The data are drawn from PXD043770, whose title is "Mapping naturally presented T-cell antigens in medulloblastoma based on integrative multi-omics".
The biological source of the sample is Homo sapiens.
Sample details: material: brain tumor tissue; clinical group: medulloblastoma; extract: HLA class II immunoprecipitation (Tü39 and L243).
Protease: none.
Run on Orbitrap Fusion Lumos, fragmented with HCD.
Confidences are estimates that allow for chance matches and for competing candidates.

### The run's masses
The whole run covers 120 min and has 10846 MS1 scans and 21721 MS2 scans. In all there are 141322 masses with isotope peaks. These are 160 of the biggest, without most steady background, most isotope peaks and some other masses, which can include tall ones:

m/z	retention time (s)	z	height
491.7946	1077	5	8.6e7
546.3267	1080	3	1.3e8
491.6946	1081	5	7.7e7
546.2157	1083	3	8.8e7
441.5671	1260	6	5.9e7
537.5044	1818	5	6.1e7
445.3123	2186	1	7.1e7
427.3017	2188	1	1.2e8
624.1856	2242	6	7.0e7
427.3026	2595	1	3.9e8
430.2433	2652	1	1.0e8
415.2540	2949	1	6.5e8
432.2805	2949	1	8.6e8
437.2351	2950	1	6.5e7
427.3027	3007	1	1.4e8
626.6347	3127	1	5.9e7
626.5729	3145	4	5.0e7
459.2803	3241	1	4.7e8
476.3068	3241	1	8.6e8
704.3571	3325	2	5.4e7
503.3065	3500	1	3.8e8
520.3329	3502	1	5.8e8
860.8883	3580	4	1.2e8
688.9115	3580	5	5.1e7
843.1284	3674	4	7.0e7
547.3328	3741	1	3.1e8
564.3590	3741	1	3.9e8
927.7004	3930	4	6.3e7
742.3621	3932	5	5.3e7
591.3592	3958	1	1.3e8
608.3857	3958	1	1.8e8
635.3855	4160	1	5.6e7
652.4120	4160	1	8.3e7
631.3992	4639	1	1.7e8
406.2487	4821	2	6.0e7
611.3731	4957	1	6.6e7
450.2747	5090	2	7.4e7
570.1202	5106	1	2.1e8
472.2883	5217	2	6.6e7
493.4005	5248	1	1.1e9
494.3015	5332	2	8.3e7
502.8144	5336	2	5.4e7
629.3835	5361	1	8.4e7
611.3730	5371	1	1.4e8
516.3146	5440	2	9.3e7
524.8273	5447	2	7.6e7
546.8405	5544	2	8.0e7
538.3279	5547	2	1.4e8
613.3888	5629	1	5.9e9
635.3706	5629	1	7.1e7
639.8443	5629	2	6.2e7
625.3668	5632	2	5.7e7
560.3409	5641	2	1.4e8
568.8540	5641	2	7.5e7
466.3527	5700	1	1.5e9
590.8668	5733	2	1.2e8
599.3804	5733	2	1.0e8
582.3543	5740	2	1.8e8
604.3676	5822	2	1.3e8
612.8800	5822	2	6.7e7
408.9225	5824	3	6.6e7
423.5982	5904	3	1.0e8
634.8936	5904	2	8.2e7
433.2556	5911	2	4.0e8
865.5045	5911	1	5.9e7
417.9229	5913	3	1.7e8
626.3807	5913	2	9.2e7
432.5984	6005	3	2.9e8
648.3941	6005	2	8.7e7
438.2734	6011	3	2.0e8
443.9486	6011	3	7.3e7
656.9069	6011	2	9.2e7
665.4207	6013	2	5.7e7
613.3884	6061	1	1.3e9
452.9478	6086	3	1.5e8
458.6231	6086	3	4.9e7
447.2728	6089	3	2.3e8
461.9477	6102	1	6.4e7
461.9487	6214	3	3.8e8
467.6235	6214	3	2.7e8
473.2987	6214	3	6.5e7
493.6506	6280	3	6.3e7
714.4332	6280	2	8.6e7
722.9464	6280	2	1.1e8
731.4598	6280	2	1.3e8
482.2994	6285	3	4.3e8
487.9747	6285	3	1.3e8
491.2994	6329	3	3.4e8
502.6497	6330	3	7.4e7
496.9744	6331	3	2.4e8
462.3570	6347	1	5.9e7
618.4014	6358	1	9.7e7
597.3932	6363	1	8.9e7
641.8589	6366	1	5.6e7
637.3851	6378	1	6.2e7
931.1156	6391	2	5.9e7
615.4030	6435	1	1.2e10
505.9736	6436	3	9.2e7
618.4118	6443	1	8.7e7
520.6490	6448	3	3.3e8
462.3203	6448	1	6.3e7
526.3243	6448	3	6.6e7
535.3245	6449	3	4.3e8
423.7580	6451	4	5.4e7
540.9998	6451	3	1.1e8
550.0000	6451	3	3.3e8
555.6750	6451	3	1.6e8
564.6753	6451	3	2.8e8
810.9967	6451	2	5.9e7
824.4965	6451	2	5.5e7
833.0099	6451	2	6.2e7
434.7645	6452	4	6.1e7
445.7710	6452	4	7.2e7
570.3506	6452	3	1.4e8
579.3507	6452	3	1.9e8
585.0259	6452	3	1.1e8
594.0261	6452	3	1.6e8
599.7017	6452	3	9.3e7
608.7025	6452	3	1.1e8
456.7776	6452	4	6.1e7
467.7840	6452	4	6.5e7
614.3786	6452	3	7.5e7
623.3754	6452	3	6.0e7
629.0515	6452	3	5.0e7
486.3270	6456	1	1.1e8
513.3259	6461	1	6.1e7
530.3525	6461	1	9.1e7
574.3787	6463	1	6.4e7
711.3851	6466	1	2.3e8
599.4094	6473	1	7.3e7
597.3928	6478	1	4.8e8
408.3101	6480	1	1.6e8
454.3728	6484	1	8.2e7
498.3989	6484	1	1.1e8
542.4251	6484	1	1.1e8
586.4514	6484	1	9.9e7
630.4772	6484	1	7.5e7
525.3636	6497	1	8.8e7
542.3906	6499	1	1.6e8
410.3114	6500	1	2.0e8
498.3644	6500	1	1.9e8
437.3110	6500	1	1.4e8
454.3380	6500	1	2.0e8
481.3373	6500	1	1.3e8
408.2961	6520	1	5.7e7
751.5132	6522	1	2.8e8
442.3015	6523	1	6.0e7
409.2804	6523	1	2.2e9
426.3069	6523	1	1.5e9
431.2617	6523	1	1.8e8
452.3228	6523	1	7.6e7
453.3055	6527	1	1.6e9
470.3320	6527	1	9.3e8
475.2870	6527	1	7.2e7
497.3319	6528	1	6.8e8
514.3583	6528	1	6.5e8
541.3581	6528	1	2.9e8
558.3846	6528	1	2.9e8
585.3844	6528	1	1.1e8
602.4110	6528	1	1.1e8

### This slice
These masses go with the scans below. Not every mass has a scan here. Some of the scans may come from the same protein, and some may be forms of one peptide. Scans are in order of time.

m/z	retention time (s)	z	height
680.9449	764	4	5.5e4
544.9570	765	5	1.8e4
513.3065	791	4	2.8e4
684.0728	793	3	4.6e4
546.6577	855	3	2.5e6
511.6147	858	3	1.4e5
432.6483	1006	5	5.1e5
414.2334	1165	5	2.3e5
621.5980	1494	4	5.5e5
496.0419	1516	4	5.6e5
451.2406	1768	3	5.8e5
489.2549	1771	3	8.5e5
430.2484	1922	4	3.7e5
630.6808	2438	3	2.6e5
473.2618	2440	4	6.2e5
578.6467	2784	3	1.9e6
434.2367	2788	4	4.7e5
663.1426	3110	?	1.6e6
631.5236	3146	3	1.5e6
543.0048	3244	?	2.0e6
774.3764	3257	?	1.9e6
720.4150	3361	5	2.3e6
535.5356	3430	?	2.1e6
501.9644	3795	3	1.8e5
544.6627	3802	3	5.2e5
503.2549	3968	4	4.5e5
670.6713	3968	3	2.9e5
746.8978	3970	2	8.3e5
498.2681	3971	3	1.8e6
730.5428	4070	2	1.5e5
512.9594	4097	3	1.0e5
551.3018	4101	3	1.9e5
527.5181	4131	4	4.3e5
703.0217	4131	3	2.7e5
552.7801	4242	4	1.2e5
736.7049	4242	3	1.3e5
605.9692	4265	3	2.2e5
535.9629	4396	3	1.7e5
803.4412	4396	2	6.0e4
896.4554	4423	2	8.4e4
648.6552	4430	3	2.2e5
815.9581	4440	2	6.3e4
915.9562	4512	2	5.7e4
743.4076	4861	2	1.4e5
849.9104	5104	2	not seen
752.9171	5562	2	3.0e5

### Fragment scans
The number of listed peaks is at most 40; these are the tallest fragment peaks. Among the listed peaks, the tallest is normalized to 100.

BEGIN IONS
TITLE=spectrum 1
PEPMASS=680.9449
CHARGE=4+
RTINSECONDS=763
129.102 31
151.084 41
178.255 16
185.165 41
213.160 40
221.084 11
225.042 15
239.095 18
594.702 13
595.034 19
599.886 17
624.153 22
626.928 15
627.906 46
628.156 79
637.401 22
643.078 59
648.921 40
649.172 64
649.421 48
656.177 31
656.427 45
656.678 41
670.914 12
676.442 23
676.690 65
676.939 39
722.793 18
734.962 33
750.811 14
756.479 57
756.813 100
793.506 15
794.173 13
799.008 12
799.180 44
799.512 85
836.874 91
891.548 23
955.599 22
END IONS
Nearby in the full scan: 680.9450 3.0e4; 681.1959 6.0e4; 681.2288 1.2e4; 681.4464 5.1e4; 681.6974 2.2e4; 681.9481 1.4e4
ID: VLLKTKKKGQKKSGRPKKQRKQK
Match probability: 90%
From: RNA-binding protein 34 (RBM34, P42696)
Annotated peaks:
- y1-H2O, 129.102
- a2, 185.165
- b2, 213.160
- y15+++, 594.702
- y15+++ M+1, 595.034
- b11++, 626.928
- y21++++, 627.906
- y21++++ M+1, 628.156
- y16+++, 637.401
- y22++++, 656.177
- y22++++ M+1, 656.427
- y22++++ M+2, 656.678
- y11++, 670.914
- prec-H2O++++, 676.442
- prec-NH3++++, 676.690
- prec-NH3++++ M+1, 676.939
- y18+++, 722.793
- y12++, 734.962
- y19+++, 756.479
- y19+++ M+1, 756.813
- y13++, 799.008
- y20+++, 799.180
- y20+++ M+1, 799.512
- y21+++, 836.874
- y15++, 891.548
- y16++, 955.599

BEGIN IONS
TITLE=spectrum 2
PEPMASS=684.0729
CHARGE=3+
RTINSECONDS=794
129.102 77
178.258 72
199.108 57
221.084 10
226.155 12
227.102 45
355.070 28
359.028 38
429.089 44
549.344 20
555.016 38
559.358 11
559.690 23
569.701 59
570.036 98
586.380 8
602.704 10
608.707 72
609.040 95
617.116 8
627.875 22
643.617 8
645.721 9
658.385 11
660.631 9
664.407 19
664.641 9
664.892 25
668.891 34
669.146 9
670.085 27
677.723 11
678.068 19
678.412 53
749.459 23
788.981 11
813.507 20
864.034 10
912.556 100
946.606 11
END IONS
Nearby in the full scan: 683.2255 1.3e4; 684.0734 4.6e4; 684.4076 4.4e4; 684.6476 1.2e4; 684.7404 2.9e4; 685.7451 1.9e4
ID: PEPTKSAPAPKKGSKKAVTK
Match probability: 90%
From: Histone H2B type 1-D (H2BC5, P58876)
Annotated peaks:
- y1-H2O, 129.102
- a2, 199.108
- b2, 227.102
- y11++, 586.380
- y18+++, 608.707
- y18+++ M+1, 609.040
- prec-H2O+++, 678.068
- y15++, 749.459
- y16++, 813.507
- y17++, 864.034
- y18++, 912.556
- y9, 946.606

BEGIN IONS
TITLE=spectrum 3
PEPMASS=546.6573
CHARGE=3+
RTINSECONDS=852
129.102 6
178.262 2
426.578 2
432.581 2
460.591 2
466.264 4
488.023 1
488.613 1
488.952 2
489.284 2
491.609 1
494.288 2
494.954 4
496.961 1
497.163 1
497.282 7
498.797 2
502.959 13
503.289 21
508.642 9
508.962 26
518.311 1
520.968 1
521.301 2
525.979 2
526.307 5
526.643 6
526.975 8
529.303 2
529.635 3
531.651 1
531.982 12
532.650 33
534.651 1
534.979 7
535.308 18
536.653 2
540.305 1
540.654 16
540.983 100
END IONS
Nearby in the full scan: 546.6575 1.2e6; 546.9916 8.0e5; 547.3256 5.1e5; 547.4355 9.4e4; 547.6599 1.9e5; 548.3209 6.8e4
ID: NSKRRHWRRTKL
Match probability: 60%
From: Large ribosomal subunit protein eL39 (RPL39, P62891) (or a close relative), if the peptide is right
Annotated peaks:
- y7++, 498.797
- y11+++, 508.642
- prec-H2O+++, 540.654
- prec-NH3+++, 540.983

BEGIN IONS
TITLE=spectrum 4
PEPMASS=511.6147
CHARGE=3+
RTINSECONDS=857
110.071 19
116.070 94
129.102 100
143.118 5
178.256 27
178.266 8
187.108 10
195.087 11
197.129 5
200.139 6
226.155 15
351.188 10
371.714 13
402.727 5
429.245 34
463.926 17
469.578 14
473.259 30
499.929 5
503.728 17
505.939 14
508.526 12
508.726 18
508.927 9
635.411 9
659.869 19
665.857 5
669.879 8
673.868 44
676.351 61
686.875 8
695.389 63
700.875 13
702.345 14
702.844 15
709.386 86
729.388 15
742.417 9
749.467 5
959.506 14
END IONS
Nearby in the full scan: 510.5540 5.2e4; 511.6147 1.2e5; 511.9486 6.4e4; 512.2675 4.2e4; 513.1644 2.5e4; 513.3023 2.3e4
ID: GHRPLDKKREEAP
Match probability: 99%
From: Fibrinogen beta chain (FGB, P02675)
Annotated peaks:
- Imm-H, 110.071
- y1, 116.070
- y2, 187.108
- b2, 195.087
- b3, 351.188
- b7++, 402.727
- y7++, 429.245
- prec-NH3+++, 505.939
- y11++, 669.879
- b11++, 673.868
- b6, 676.351
- b12-NH3++, 700.875
- b12++, 709.386
- y6, 729.388

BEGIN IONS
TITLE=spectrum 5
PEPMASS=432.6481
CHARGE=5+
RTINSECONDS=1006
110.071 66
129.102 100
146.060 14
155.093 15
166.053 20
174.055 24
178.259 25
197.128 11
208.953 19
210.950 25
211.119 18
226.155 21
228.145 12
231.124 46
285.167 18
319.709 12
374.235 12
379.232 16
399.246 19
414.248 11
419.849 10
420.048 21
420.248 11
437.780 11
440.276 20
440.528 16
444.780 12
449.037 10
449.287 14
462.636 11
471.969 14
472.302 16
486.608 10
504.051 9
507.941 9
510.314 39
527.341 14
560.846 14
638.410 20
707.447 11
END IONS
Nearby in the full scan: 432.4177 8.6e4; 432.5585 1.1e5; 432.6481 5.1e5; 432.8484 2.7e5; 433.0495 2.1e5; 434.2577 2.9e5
ID: no reliable match

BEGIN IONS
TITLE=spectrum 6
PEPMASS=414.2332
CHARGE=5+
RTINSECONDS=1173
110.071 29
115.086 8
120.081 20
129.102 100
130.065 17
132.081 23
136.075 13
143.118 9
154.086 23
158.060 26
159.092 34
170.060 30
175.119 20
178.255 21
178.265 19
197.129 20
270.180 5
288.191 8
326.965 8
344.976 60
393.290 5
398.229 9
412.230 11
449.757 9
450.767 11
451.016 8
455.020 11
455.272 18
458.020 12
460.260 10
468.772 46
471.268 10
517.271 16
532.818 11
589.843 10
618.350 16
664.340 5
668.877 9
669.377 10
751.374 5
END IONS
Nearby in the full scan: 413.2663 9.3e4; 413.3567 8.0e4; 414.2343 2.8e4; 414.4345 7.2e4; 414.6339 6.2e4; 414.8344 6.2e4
ID: WIRM(+15.99)KTGNKIRYNSKR
Match probability: 90%
From: Large ribosomal subunit protein eL39 (RPL39, P62891) (or a close relative)
Annotated peaks:
- Imm-Y, 136.075
- Imm-W, 159.092
- y1, 175.119
- y6++, 412.230
- y7-NH3++, 460.260
- y7++, 468.772
- y8++, 532.818
- y9++, 589.843
- y10++, 618.350
- y11++, 668.877
- y11++ M+1, 669.377

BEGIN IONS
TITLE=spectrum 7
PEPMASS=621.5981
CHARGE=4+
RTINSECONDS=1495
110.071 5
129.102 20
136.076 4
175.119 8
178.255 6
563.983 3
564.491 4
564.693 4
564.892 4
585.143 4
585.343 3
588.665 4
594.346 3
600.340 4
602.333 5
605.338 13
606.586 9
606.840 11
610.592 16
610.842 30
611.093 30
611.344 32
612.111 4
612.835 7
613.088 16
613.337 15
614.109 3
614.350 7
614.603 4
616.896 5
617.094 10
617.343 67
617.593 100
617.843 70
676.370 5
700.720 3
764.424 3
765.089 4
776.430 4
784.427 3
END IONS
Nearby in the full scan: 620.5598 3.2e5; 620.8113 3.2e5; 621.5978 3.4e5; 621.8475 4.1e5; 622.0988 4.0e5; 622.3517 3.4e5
ID: VQRLTYRRRLSYNTASNKTR
Match probability: 60%
From: Large ribosomal subunit protein eL34 (RPL34, P49207), if the peptide is right
Annotated peaks:
- Imm-Y, 136.076
- y1, 175.119
- y5, 605.338
- prec-H2O++++, 617.094
- prec-NH3++++, 617.343
- prec-NH3++++ M+1, 617.593
- prec-NH3++++ M+2, 617.843
- y6, 676.370
- y17+++, 700.720

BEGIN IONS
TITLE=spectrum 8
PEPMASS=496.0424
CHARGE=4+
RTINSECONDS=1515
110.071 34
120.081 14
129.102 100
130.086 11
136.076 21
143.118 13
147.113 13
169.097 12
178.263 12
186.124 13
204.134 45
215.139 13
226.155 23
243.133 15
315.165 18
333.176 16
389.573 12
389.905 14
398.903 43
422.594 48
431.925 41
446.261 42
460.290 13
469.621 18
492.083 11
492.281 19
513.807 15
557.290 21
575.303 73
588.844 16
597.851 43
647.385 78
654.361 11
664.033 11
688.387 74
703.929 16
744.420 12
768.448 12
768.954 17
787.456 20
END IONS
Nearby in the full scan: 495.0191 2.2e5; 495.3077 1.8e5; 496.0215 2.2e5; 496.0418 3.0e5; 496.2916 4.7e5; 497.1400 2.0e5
ID: SPKRATKKEPAVLELEGK
Match probability: 90%
From: Adenylyl cyclase-associated protein 1 (CAP1, Q01518)
Annotated peaks:
- y1-H2O, 129.102
- y1-NH3, 130.086
- y1, 147.113
- int(PA), 169.097
- y2-H2O, 186.124
- y2, 204.134
- int(LE-CO), 215.139
- int(PK), 226.155
- int(LE), 243.133
- y3-H2O, 315.165
- y3, 333.176
- b11+++, 398.903
- b12+++, 431.925
- y4, 446.261
- b13+++, 469.621
- b9++, 513.807
- y5-H2O, 557.290
- y5, 575.303
- b11-H2O++, 588.844
- b11++, 597.851
- b12++, 647.385
- y6, 688.387
- b13++, 703.929
- b14++, 768.448
- b14++ M+1, 768.954
- y7, 787.456

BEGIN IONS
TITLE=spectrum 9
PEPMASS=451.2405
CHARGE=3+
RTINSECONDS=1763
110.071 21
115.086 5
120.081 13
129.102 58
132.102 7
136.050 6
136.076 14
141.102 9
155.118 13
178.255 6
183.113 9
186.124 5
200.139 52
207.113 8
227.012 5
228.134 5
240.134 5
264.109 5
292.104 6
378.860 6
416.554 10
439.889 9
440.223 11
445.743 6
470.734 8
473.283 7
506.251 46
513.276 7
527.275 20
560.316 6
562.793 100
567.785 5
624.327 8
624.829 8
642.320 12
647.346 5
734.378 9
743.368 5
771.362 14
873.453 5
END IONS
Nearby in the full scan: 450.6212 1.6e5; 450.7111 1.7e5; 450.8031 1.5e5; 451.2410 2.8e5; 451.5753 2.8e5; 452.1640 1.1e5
ID: NIAYRSSSANRL
Match probability: 99%
From: Cartilage acidic protein 1 (CRTAC1, Q9NQ79)
Annotated peaks:
- y1, 132.102
- Imm-Y, 136.076
- a2, 200.139
- b2, 228.134
- b8++, 440.223
- y8++, 445.743
- y4, 473.283
- y9++, 527.275
- y5, 560.316
- y10++, 562.793
- y6, 647.346
- y7, 734.378
- y8-NH3, 873.453

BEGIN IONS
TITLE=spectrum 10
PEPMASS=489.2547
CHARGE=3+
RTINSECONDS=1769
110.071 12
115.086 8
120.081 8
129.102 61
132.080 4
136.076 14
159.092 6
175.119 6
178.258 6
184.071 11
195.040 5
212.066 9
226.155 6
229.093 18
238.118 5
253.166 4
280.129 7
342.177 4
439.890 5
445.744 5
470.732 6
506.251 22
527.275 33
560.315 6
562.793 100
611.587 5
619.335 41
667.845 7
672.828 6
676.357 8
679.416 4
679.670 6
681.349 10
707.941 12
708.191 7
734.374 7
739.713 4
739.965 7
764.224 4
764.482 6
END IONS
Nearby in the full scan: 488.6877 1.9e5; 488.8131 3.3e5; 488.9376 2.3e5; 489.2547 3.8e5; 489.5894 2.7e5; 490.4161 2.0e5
Against scan 9, the neutral mass is about 114.04 Da heavier. The peaks in common include scan 9's y5, y7, y8++, y9++ and y10++. Shifted by that mass: that scan's b2 to 342.177 (b3 here).
ID: NNIAYRSSSANRL
Match probability: 99%
From: Cartilage acidic protein 1 (CRTAC1, Q9NQ79)
Annotated peaks:
- Imm-Y, 136.076
- b2-NH3, 212.066
- b2, 229.093
- b3, 342.177
- y8++, 445.744
- y9++, 527.275
- y5, 560.315
- y10++, 562.793
- y11++, 619.335
- y12-NH3++, 667.845
- y12++, 676.357
- y7, 734.374

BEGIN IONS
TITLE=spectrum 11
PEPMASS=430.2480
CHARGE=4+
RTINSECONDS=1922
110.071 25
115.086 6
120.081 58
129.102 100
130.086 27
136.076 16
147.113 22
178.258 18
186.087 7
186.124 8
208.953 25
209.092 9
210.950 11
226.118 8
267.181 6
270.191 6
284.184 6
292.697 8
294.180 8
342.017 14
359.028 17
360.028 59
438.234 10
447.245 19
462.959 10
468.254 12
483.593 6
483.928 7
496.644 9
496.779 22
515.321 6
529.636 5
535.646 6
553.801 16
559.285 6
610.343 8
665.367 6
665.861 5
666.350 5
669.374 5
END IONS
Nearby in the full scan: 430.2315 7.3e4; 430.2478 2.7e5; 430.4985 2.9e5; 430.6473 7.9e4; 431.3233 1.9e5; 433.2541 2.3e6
ID: NKKQINVARLDGSFK
Match probability: 99%
From: Prolow-density lipoprotein receptor-related protein 1 (LRP1, Q07954)
Annotated peaks:
- Imm-F, 120.081
- y1-H2O, 129.102
- y1-NH3, 130.086
- y1, 147.113
- b3++, 186.124
- b2-NH3, 226.118
- y2, 294.180
- y4, 438.234
- y8++, 447.245
- y9++, 496.779
- y10++, 553.801
- y11++, 610.343
- y12-H2O++, 665.367
- y12-NH3++, 665.861
- y6, 666.350

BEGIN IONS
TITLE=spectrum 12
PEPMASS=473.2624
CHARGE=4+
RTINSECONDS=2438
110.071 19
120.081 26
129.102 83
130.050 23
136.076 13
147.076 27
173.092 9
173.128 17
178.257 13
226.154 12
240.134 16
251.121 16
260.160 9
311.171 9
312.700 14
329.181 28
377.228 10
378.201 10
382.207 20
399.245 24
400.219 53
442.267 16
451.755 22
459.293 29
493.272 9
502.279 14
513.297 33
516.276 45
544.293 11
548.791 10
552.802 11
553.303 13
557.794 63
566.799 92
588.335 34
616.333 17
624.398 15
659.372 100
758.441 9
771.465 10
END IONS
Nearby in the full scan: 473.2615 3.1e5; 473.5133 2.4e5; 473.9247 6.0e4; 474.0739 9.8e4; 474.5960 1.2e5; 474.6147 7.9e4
ID: RKNPKFMETVAEKALQ
Match probability: 99%
From: Clusterin (CLU, P10909)
Annotated peaks:
- Imm-F, 120.081
- y1-NH3, 130.050
- y1, 147.076
- int(PK), 226.154
- y2, 260.160
- int(AEK-H2O), 311.171
- b5++, 312.700
- int(AEK), 329.181
- b6-H2O++, 377.228
- b9+++, 378.201
- b3, 399.245
- int(AEKA), 400.219
- y4-NH3, 442.267
- b7++, 451.755
- y4, 459.293
- b8++, 516.276
- b14+++, 544.293
- b9-H2O++, 557.794
- b9++, 566.799
- y5, 588.335
- b10++, 616.333
- b5, 624.398
- y6, 659.372
- y7, 758.441
- b6, 771.465

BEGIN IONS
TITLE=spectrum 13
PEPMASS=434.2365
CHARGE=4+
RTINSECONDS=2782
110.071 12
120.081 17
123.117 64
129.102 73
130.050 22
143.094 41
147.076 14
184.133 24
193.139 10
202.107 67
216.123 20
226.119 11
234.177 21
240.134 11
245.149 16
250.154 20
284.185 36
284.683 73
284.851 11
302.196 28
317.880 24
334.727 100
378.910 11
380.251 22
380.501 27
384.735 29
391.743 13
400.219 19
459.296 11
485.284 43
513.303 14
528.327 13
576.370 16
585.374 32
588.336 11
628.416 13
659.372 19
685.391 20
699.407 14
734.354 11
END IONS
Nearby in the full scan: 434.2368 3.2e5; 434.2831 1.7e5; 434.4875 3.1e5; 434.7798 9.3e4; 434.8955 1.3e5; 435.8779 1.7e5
Relative to scan 12, this peptide measures about 156.10 Da lighter. Shared peaks include scan 12's y1, y4, y5 and y6.
ID: KNPKFMETVAEKALQ
Match probability: 90%
From: Clusterin (CLU, P10909)
Annotated peaks:
- Imm-F, 120.081
- y1-NH3, 130.050
- y1, 147.076
- b2-NH3, 226.119
- y4, 459.296
- y5, 588.336
- y6, 659.372

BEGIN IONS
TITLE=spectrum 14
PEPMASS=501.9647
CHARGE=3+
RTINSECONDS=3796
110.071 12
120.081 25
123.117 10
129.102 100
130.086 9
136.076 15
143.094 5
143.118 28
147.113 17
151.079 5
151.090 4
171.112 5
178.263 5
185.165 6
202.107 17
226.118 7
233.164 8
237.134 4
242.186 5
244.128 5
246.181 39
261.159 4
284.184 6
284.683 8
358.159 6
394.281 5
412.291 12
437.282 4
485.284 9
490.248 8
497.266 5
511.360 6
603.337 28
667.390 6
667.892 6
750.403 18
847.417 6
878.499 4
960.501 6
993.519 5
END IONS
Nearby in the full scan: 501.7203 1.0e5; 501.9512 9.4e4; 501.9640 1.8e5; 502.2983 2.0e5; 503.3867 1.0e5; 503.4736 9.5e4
ID: GLKLVDKFLEDVK
Match probability: 99%
From: Alpha-1-antitrypsin (SERPINA1, P01009)
Annotated peaks:
- Imm-F, 120.081
- y1-H2O, 129.102
- y1-NH3, 130.086
- a2, 143.118
- y1, 147.113
- b2, 171.112
- int(FL-CO), 233.164
- int(LK), 242.186
- int(DK), 244.128
- y2, 246.181
- int(FL), 261.159
- int(LED), 358.159
- b4-H2O, 394.281
- b4, 412.291
- y4, 490.248
- y8++, 497.266
- b5, 511.360
- y5, 603.337
- y11++, 667.390
- y11++ M+1, 667.892
- y6, 750.403
- y7, 878.499
- y8, 993.519

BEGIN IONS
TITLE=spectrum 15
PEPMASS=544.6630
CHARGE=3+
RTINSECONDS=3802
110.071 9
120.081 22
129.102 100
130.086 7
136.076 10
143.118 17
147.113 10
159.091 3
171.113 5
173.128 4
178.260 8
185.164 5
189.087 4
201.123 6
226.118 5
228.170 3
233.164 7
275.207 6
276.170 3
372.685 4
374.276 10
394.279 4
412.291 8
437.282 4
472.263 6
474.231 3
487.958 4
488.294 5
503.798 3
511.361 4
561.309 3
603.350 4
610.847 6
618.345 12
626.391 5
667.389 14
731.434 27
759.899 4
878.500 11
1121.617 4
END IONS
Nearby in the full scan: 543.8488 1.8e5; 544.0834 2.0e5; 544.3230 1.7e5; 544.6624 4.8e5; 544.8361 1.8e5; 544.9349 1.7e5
Against scan 14, this peptide measures about 128.09 Da heavier. The peaks in common include scan 14's b2, b4, b5 and y1. Moved by the same mass: that scan's y2 to 374.276 (y3 here), y4 to 618.345 (y5 here), y5 to 731.434 (y6 here), y6 to 878.500 (y7 here), y8 to 1121.617 (y9 here).
ID: GLKLVDKFLEDVKK
Match probability: 99%
From: Alpha-1-antitrypsin (SERPINA1, P01009)
Annotated peaks:
- Imm-F, 120.081
- y1-H2O, 129.102
- y1-NH3, 130.086
- a2, 143.118
- y1, 147.113
- b2, 171.113
- int(VK), 228.170
- y2, 275.207
- int(KF), 276.170
- y3, 374.276
- b4-H2O, 394.279
- b4, 412.291
- y12+++, 487.958
- y12+++ M+1, 488.294
- y8++, 503.798
- b5, 511.361
- y9++, 561.309
- y10++, 610.847
- y5, 618.345
- b6, 626.391
- y11++, 667.389
- y6, 731.434
- y7, 878.500
- y9, 1121.617

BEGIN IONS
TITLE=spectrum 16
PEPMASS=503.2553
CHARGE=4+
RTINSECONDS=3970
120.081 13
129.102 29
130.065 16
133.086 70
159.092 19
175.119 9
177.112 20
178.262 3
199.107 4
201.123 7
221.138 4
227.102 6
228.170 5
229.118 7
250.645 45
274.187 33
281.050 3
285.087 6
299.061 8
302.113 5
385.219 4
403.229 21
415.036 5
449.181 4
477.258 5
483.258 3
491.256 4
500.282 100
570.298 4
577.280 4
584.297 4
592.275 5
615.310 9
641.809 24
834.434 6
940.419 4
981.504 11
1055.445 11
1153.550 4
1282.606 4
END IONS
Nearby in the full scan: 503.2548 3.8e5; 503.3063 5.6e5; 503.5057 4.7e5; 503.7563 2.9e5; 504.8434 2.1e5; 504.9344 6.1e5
ID: VKDKFSEFWDLDPEVR
Match probability: 98%
From: Apolipoprotein C-III (APOC3, P02656)
Annotated peaks:
- Imm-F, 120.081
- Imm-W, 159.092
- y1, 175.119
- int(PE-CO), 199.107
- int(DL-CO), 201.123
- int(PE), 227.102
- b2, 228.170
- int(DL), 229.118
- y4++, 250.645
- y2, 274.187
- int(WD), 302.113
- y3-H2O, 385.219
- y3, 403.229
- int(FWD), 449.181
- y4-NH3, 483.258
- b8++, 491.256
- y4, 500.282
- b9++, 584.297
- y5, 615.310
- b10++, 641.809
- b7, 834.434
- b8, 981.504
- b10, 1282.606

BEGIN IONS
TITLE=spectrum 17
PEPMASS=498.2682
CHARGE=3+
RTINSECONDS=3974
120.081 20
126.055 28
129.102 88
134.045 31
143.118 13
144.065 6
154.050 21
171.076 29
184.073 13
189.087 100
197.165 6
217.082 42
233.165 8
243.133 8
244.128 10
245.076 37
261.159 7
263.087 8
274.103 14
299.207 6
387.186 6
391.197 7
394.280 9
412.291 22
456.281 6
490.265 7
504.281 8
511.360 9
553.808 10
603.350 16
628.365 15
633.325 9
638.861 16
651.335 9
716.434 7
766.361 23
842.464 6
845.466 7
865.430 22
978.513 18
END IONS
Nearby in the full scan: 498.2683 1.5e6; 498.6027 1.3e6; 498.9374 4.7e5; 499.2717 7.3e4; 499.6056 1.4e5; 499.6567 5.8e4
ID: SEGLKLVDKFLED
Match probability: 99%
From: Alpha-1-antitrypsin (SERPINA1, P01009)
Annotated peaks:
- Imm-F, 120.081
- y1, 134.045
- a2, 189.087
- b2, 217.082
- int(FL-CO), 233.165
- int(LE), 243.133
- int(DK), 244.128
- y2-H2O, 245.076
- int(FL), 261.159
- y2, 263.087
- b3, 274.103
- int(GLK), 299.207
- b4, 387.186
- int(DKF), 391.197
- int(GLKL), 412.291
- int(KLVD), 456.281
- int(VDKF), 490.265
- int(DKFL), 504.281
- y9++, 553.808
- b6, 628.365
- y5-H2O, 633.325
- y11++, 638.861
- y5, 651.335
- y6, 766.361
- b8, 842.464
- y7, 865.430
- y8, 978.513

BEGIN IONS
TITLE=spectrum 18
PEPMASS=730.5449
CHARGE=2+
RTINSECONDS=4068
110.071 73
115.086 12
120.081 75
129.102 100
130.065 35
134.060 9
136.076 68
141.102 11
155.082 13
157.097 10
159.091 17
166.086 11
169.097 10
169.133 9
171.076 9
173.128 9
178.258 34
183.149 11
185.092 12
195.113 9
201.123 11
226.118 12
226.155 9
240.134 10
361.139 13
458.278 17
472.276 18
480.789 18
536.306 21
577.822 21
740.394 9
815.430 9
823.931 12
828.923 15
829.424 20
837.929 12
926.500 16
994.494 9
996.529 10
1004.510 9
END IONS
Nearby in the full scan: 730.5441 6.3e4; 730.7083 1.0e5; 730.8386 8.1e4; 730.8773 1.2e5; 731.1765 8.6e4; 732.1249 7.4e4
ID: not identified

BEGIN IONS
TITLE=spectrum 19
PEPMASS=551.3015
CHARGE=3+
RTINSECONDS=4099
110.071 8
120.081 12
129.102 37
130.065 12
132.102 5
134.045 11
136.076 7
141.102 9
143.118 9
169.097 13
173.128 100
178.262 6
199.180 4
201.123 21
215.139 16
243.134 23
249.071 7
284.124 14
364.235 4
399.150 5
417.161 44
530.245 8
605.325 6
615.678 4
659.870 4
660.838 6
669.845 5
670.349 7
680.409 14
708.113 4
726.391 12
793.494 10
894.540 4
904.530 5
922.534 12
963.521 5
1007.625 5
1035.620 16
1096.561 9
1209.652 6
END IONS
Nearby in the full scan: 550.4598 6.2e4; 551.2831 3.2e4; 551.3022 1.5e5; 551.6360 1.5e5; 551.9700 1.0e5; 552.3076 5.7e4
ID: SLIELSTKLHLPADD
Match probability: 99%
From: Neurosecretory protein VGF (VGF, O15240)
Annotated peaks:
- Imm-H, 110.071
- y1, 134.045
- int(PA-CO), 141.102
- int(PA), 169.097
- a2, 173.128
- b2, 201.123
- int(IE-CO), 215.139
- int(IE), 243.134
- y2, 249.071
- int(PAD), 284.124
- int(LHL), 364.235
- y4-H2O, 399.150
- y4, 417.161
- y5, 530.245
- y11++, 605.325
- y12-H2O++, 660.838
- y12++, 669.845
- y12++ M+1, 670.349
- y13++, 726.391
- y10, 1096.561
- y11, 1209.652

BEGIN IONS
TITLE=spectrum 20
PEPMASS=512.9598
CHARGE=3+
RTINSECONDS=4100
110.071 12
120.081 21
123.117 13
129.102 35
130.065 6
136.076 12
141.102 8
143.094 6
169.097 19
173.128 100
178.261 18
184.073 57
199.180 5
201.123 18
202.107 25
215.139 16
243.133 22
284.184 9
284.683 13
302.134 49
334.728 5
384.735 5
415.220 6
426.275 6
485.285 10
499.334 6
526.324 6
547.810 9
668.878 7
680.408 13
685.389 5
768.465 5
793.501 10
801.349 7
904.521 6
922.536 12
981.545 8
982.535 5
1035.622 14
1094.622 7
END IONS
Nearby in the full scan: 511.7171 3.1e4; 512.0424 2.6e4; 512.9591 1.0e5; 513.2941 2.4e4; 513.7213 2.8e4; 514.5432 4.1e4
Against scan 19, this peptide measures about 115.03 Da lighter. The peaks in common include scan 19's b2. Moved by the same mass, divided by the ion's charge: that scan's y4 to 302.134 (y3 here), y5 to 415.220 (y4 here), y10 to 981.545 (y9 here), y11 to 1094.622 (y10 here), y11++ to 547.810 (y10++ here).
ID: SLIELSTKLHLPAD
Match probability: 90%
From: Neurosecretory protein VGF (VGF, O15240)
Annotated peaks:
- Imm-H, 110.071
- a2, 173.128
- b2, 201.123
- y3, 302.134
- y4, 415.220
- y10++, 547.810
- y12++, 668.878
- y9, 981.545
- y10, 1094.622

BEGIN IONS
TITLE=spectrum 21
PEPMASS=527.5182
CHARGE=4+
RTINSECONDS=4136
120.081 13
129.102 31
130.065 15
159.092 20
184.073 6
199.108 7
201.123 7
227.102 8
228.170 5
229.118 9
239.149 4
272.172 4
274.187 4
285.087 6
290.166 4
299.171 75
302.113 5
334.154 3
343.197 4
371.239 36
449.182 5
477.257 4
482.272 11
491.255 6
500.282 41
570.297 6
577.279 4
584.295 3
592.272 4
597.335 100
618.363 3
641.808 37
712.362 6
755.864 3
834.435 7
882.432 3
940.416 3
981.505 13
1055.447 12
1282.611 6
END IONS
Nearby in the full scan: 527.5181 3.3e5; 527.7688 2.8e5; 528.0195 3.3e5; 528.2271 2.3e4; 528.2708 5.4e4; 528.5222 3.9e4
Relative to scan 16, the neutral mass is about 97.05 Da heavier. Recurring here: that scan's b2, b7, b8, b8++, b9++, b10 and b10++. Moved by the same mass, divided by the ion's charge: scan 16's y1 to 272.172 (y2 here), y2 to 371.239 (y3 here), y3 to 500.282 (y4 here), y4 to 597.335 (y5 here), y4++ to 299.171 (y5++ here).
ID: VKDKFSEFWDLDPEVRP
Match probability: 98%
From: Apolipoprotein C-III (APOC3, P02656)
Annotated peaks:
- Imm-F, 120.081
- Imm-W, 159.092
- int(PE-CO), 199.108
- int(DL-CO), 201.123
- int(PE), 227.102
- b2, 228.170
- int(DL), 229.118
- y2, 272.172
- y5-H2O++, 290.166
- y5++, 299.171
- int(WD), 302.113
- int(FW), 334.154
- b3, 343.197
- y3, 371.239
- int(FWD), 449.182
- y4-H2O, 482.272
- b8++, 491.255
- y4, 500.282
- b9++, 584.295
- y5, 597.335
- b5, 618.363
- b10++, 641.808
- y6, 712.362
- b12++, 755.864
- b7, 834.435
- b8, 981.505
- b10, 1282.611

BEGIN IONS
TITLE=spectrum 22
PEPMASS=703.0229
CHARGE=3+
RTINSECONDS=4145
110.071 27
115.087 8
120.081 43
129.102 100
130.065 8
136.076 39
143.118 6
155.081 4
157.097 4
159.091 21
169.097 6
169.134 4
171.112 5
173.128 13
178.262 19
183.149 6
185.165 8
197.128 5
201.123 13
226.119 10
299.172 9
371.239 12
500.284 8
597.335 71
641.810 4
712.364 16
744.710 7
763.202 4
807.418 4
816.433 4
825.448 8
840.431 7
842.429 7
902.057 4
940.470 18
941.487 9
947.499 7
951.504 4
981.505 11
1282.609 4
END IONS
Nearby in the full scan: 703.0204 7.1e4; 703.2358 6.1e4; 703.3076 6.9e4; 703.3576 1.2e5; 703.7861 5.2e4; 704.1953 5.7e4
Same neutral mass as scan 21, at another charge and at about the same time. Shared peaks include scan 21's b8, b10, b10++, y3, y4, y5, y5++ and y6.
ID: VKDKFSEFWDLDPEVRP
Match probability: 90%
From: Apolipoprotein C-III (APOC3, P02656)
Annotated peaks:
- Imm-F, 120.081
- Imm-W, 159.091
- y5++, 299.172
- y3, 371.239
- y4, 500.284
- y5, 597.335
- b10++, 641.810
- y6, 712.364
- b7-H2O, 816.433
- y7, 825.448
- y8, 940.470
- b8, 981.505
- b10, 1282.609

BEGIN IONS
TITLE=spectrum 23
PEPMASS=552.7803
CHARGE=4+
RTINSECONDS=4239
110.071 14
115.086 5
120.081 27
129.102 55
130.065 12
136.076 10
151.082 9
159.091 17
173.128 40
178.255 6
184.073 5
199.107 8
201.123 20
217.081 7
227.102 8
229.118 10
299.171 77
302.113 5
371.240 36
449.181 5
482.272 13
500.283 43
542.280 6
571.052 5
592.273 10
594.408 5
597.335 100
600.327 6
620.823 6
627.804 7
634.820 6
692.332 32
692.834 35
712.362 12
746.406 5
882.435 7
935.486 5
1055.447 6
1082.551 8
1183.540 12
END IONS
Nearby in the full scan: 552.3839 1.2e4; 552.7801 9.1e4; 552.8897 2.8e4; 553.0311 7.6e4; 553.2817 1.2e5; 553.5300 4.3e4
Relative to scan 22, this peptide measures about 101.05 Da heavier. The peaks in common include that scan's y3, y4, y5, y5++ and y6. Moved by the same mass, divided by the ion's charge: scan 22's b8 to 1082.551 (b9 here), b10++ to 692.332 (b11++ here).
ID: TVKDKFSEFWDLDPEVRP
Match probability: 99%
From: Apolipoprotein C-III (APOC3, P02656)
Annotated peaks:
- Imm-F, 120.081
- Imm-W, 159.091
- a2, 173.128
- int(PE-CO), 199.107
- b2, 201.123
- int(SE), 217.081
- int(PE), 227.102
- int(DL), 229.118
- y5++, 299.171
- int(WD), 302.113
- y3, 371.240
- int(FWD), 449.181
- y4-H2O, 482.272
- y4, 500.283
- y5, 597.335
- b10++, 634.820
- b11++, 692.332
- y11-H2O++, 692.834
- y6, 712.362
- b8, 935.486
- b9, 1082.551

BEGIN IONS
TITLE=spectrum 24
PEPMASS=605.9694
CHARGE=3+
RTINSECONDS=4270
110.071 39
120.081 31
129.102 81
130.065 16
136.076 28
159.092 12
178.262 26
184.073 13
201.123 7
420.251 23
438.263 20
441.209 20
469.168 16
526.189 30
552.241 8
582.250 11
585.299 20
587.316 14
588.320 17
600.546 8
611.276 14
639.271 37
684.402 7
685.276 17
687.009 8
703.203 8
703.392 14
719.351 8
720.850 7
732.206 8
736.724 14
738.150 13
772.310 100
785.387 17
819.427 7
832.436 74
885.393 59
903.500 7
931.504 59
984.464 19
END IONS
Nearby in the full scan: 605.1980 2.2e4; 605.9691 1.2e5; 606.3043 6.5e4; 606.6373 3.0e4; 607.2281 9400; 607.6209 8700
ID: IGAKFWEVISDEHGID
Match probability: 90%
From: Tubulin beta-2A chain (TUBB2A, Q13885) (or a close relative)
Annotated peaks:
- Imm-H, 110.071
- Imm-F, 120.081
- Imm-W, 159.092
- int(IS), 201.123
- y4, 441.209
- int(SDEH), 469.168
- y5-H2O, 552.241
- y6, 685.276
- b6, 703.392
- y7, 772.310
- b14++, 785.387
- b7, 832.436
- y8, 885.393
- b8, 931.504
- y9, 984.464

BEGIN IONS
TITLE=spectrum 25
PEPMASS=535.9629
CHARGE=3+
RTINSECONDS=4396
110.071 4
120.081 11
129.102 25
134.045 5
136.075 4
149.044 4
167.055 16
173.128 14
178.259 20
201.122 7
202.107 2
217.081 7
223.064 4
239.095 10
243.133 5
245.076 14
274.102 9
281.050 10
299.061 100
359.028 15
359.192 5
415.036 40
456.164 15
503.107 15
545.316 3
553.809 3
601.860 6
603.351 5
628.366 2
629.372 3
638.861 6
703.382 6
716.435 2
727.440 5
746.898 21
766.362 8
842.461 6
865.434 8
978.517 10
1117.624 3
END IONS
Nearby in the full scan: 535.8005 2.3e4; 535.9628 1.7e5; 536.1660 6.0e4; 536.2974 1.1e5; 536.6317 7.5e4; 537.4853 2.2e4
Relative to scan 17, the neutral mass is about 113.08 Da heavier. The peaks in common include that scan's y1, y6, y7, y8, y9++ and y11++.
ID: LSEGLKLVDKFLED
Match probability: 99%
From: Alpha-1-antitrypsin (SERPINA1, P01009)
Annotated peaks:
- Imm-F, 120.081
- y1, 134.045
- a2, 173.128
- b2, 201.122
- y2-H2O, 245.076
- int(SEG), 274.102
- y9++, 553.809
- b6, 628.366
- y11++, 638.861
- y12++, 703.382
- y13++, 746.898
- y6, 766.362
- y7, 865.434
- y8, 978.517

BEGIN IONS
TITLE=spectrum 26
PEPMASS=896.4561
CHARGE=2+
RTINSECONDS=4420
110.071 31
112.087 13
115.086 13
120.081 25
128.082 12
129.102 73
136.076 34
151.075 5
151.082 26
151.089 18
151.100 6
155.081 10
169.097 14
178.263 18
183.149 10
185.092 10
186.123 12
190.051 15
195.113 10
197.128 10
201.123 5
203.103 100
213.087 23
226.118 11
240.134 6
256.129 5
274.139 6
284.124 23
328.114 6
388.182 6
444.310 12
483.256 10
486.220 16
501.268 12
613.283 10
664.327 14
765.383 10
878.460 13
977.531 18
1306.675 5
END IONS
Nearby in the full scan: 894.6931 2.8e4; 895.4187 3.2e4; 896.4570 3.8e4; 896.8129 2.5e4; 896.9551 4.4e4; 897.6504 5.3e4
ID: DSGKLYTLVLTDPDAPS
Match probability: 99%
From: Phosphatidylethanolamine-binding protein 1 (PEBP1, P30086)
Annotated peaks:
- Imm-Y, 136.076
- y2-H2O, 185.092
- y2, 203.103
- y3-H2O, 256.129
- y3, 274.139
- int(PDA), 284.124
- int(DPD), 328.114
- b4, 388.182
- b5-H2O, 483.256
- y5, 486.220
- b5, 501.268
- b6, 664.327
- b7, 765.383
- b8, 878.460
- b9, 977.531
- b12, 1306.675

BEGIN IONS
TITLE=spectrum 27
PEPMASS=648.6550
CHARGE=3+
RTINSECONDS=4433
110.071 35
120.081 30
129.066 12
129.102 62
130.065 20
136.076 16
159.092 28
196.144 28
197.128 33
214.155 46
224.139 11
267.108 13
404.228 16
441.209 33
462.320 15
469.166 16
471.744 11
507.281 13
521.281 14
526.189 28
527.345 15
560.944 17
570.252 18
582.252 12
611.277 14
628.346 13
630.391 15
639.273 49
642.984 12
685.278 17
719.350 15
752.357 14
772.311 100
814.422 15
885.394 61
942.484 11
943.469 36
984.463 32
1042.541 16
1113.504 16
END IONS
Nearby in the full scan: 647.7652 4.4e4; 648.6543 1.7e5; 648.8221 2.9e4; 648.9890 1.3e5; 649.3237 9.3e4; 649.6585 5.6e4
Compared with scan 24, the neutral mass is about 128.06 Da heavier. Recurring here: that scan's y4, y6, y7, y8 and y9.
ID: QIGAKFWEVISDEHGID
Match probability: 90%
From: Tubulin beta-2A chain (TUBB2A, Q13885) (or a close relative)
Annotated peaks:
- Imm-H, 110.071
- Imm-F, 120.081
- int(GA), 129.066
- Imm-W, 159.092
- a2, 214.155
- b2-H2O, 224.139
- int(EH), 267.108
- int(GAKF), 404.228
- y4, 441.209
- int(SDEH), 469.166
- b8-H2O++, 471.744
- b9-H2O++, 521.281
- y5, 570.252
- b6-NH3, 628.346
- prec-NH3+++, 642.984
- y6, 685.278
- y7, 772.311
- b7-NH3, 814.422
- y8, 885.394
- b8-H2O, 942.484
- b8-NH3, 943.469
- y9, 984.463
- b9-NH3, 1042.541
- y10, 1113.504

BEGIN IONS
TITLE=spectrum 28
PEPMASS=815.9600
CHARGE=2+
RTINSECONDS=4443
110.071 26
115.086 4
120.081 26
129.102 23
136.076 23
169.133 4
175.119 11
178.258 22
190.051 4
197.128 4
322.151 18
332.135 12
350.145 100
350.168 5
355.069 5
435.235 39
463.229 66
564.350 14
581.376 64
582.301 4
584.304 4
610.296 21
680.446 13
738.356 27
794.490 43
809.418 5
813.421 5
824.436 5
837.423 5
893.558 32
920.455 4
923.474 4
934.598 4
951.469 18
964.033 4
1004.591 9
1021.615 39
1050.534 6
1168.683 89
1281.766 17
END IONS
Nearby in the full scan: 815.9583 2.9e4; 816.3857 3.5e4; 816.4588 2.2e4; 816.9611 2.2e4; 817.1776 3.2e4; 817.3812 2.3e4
ID: (-17.03)-QTHIFQVNVPPVIR
Match probability: 99%
From: Follistatin-related protein 5 (FSTL5, Q8N475)
Annotated peaks:
- Imm-H, 110.071
- Imm-F, 120.081
- int(VP-CO), 169.133
- y1, 175.119
- int(VP), 197.128
- a3, 322.151
- b3-H2O, 332.135
- b3, 350.145
- a4, 435.235
- b4, 463.229
- y5-NH3, 564.350
- y5, 581.376
- a5, 582.301
- b5, 610.296
- y6, 680.446
- b6, 738.356
- y7, 794.490
- b7, 837.423
- y8, 893.558
- a8, 923.474
- b8, 951.469
- y9-NH3, 1004.591
- y9, 1021.615
- b9, 1050.534
- y10, 1168.683
- y11, 1281.766

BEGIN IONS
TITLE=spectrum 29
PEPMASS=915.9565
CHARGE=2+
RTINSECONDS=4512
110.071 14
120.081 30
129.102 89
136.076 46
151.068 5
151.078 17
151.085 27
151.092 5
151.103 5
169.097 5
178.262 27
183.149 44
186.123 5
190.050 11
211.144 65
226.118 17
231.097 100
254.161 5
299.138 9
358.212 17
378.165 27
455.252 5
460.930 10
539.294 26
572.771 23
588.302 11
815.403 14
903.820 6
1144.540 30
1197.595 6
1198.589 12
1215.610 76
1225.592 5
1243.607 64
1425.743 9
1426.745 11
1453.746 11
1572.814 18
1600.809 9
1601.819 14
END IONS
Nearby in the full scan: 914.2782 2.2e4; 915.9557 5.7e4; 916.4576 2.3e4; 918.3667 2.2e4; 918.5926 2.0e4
ID: RPAVDFEGTNGVPLFPD
Match probability: 90%
From: Calsyntenin-3 (CLSTN3, Q9BQT9)
Annotated peaks:
- Imm-F, 120.081
- y2, 231.097
- b2, 254.161
- int(PLF), 358.212
- y3, 378.165
- b5, 539.294
- b11++, 572.771
- y5, 588.302
- b7, 815.403
- b11, 1144.540
- a12, 1215.610
- b12-H2O, 1225.592
- b12, 1243.607
- a14, 1425.743
- a14 M+1, 1426.745
- b14, 1453.746
- a15, 1572.814
- b15, 1600.809
- b15 M+1, 1601.819

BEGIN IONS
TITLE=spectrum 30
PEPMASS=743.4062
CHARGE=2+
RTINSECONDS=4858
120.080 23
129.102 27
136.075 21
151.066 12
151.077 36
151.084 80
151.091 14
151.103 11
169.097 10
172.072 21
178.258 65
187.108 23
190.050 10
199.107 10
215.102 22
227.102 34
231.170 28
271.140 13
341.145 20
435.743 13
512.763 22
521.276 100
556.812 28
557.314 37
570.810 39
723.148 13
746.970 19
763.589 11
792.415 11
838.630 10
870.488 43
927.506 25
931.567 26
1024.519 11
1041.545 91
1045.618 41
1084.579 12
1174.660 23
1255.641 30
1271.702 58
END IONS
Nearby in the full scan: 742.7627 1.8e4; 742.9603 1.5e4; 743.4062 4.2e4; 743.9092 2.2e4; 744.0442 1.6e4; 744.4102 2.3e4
ID: VDPENFRLLGNVL
Match probability: 98%
From: Hemoglobin subunit beta (HBB, P68871) (or a close relative)
Annotated peaks:
- Imm-F, 120.080
- a2, 187.108
- b2, 215.102
- y2, 231.170
- int(GNV), 271.140
- int(PEN), 341.145
- y8, 931.567
- y9, 1045.618
- b9, 1084.579
- y10, 1174.660
- b11, 1255.641
- y11, 1271.702

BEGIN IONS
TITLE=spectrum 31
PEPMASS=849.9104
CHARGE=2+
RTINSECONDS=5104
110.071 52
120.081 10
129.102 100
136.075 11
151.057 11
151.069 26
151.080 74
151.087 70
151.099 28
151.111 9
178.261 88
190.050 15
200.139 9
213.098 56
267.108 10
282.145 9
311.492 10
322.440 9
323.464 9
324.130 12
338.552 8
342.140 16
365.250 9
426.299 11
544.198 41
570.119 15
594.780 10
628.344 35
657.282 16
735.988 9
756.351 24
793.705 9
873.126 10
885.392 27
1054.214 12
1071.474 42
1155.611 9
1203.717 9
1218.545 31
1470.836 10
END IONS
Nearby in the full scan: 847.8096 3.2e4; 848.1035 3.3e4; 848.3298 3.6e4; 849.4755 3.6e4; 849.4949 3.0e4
ID: (-17.03)-QIGAKFWEVISDEHG
Match probability: 99%
From: Tubulin beta-2A chain (TUBB2A, Q13885) (or a close relative)
Annotated peaks:
- Imm-H, 110.071
- Imm-F, 120.081
- y2, 213.098
- b3, 282.145
- y3-H2O, 324.130
- y3, 342.140
- y5, 544.198
- b6, 628.344
- y6, 657.282
- y7, 756.351
- y8, 885.392
- y9, 1071.474
- b10, 1155.611
- y10, 1218.545

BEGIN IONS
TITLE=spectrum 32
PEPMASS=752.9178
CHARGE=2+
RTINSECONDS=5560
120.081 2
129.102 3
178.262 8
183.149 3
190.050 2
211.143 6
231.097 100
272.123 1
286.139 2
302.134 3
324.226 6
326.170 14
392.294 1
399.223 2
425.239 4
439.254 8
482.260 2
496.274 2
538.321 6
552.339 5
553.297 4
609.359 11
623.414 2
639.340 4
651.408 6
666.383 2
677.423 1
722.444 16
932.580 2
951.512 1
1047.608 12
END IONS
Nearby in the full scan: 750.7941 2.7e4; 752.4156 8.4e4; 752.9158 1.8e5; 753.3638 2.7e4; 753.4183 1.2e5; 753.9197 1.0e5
ID: LPIIDVAPLDVGAPD
Match probability: 99%
From: Collagen alpha-1(I) chain (COL1A1, P02452)
Annotated peaks:
- a2, 183.149
- b2, 211.143
- y2, 231.097
- int(DVG), 272.123
- int(DVA), 286.139
- y3, 302.134
- b3, 324.226
- int(PLD), 326.170
- int(IDVA), 399.223
- int(PLDV), 425.239
- int(PIID), 439.254
- int(PLDVG), 482.260
- int(PIIDV), 538.321
- b5, 552.339
- int(PLDVGA), 553.297
- int(PIIDVA), 609.359
- a6, 623.414
- b6, 651.408
- b7, 722.444
- b9, 932.580
- b10, 1047.608

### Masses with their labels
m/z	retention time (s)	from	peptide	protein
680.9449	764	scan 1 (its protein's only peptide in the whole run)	VLLKTKKKGQKKSGRPKKQRKQK	RBM34 (rests on one peptide)
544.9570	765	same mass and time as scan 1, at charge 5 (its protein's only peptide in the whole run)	VLLKTKKKGQKKSGRPKKQRKQK	RBM34 (rests on one peptide)
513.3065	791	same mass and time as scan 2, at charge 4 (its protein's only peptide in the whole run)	PEPTKSAPAPKKGSKKAVTK	H2BC5 (rests on one peptide)
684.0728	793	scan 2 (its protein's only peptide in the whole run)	PEPTKSAPAPKKGSKKAVTK	H2BC5 (rests on one peptide)
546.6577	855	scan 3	NSKRRHWRRTKL (uncertain)	RPL39 (or a close relative), if the peptide is right
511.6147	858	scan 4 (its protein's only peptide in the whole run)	GHRPLDKKREEAP	FGB (rests on one peptide)
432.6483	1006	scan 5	unknown	-
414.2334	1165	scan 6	WIRM(+15.99)KTGNKIRYNSKR	RPL39 (or a close relative)
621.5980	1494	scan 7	VQRLTYRRRLSYNTASNKTR (uncertain)	RPL34, if the peptide is right
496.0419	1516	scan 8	SPKRATKKEPAVLELEGK	CAP1
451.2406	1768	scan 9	NIAYRSSSANRL	CRTAC1
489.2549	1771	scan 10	NNIAYRSSSANRL	CRTAC1
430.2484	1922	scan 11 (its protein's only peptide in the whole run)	NKKQINVARLDGSFK	LRP1 (rests on one peptide)
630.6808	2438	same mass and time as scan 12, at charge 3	RKNPKFMETVAEKALQ	CLU
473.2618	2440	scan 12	RKNPKFMETVAEKALQ	CLU
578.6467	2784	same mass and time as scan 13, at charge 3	KNPKFMETVAEKALQ	CLU
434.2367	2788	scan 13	KNPKFMETVAEKALQ	CLU
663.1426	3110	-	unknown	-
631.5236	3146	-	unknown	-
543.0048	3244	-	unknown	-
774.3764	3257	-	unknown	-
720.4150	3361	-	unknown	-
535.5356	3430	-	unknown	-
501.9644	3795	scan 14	GLKLVDKFLEDVK	SERPINA1
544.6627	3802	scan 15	GLKLVDKFLEDVKK	SERPINA1
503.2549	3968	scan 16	VKDKFSEFWDLDPEVR	APOC3
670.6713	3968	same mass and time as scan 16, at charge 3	VKDKFSEFWDLDPEVR	APOC3
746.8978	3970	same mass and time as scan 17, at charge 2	SEGLKLVDKFLED	SERPINA1
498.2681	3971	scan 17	SEGLKLVDKFLED	SERPINA1
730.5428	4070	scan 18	unknown	-
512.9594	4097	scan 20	SLIELSTKLHLPAD	VGF
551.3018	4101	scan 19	SLIELSTKLHLPADD	VGF
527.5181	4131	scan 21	VKDKFSEFWDLDPEVRP	APOC3
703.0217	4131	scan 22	VKDKFSEFWDLDPEVRP	APOC3
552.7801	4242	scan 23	TVKDKFSEFWDLDPEVRP	APOC3
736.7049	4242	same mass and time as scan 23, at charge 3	TVKDKFSEFWDLDPEVRP	APOC3
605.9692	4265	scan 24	IGAKFWEVISDEHGID	TUBB2A (or a close relative)
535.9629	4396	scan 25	LSEGLKLVDKFLED	SERPINA1
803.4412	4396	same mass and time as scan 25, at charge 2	LSEGLKLVDKFLED	SERPINA1
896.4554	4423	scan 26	DSGKLYTLVLTDPDAPS	PEBP1
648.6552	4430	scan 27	QIGAKFWEVISDEHGID	TUBB2A (or a close relative)
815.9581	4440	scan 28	(-17.03)-QTHIFQVNVPPVIR	FSTL5
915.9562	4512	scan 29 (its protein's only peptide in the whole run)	RPAVDFEGTNGVPLFPD	CLSTN3 (rests on one peptide)
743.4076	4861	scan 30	VDPENFRLLGNVL	HBB (or a close relative)
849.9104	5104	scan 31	(-17.03)-QIGAKFWEVISDEHG	TUBB2A (or a close relative)
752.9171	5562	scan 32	LPIIDVAPLDVGAPD	COL1A1

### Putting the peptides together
- Scans 9 and 10: 2 peptides of Cartilage acidic protein 1 (CRTAC1, Q9NQ79). These scans cover residues 364-376 of its 661 residues.
- Scans 12 and 13: 2 peptides of Clusterin (CLU, P10909). These scans cover residues 425-440 of its 449 residues.
- Scans 14, 15, 17 and 25: 4 peptides of Alpha-1-antitrypsin (SERPINA1, P01009). These scans cover residues 144-160 of its 418 residues.
- Scans 16, 21, 22 and 23: 3 peptides of Apolipoprotein C-III (APOC3, P02656). These scans cover residues 76-93 of its 99 residues.
- Scans 19 and 20: 2 peptides of Neurosecretory protein VGF (VGF, O15240). These scans cover residues 454-468 of its 615 residues.
- Scans 24, 27 and 31: 3 peptides of Tubulin beta-2A chain (TUBB2A, Q13885). These scans cover residues 15-31 of its 445 residues. Each could also come from a close relative.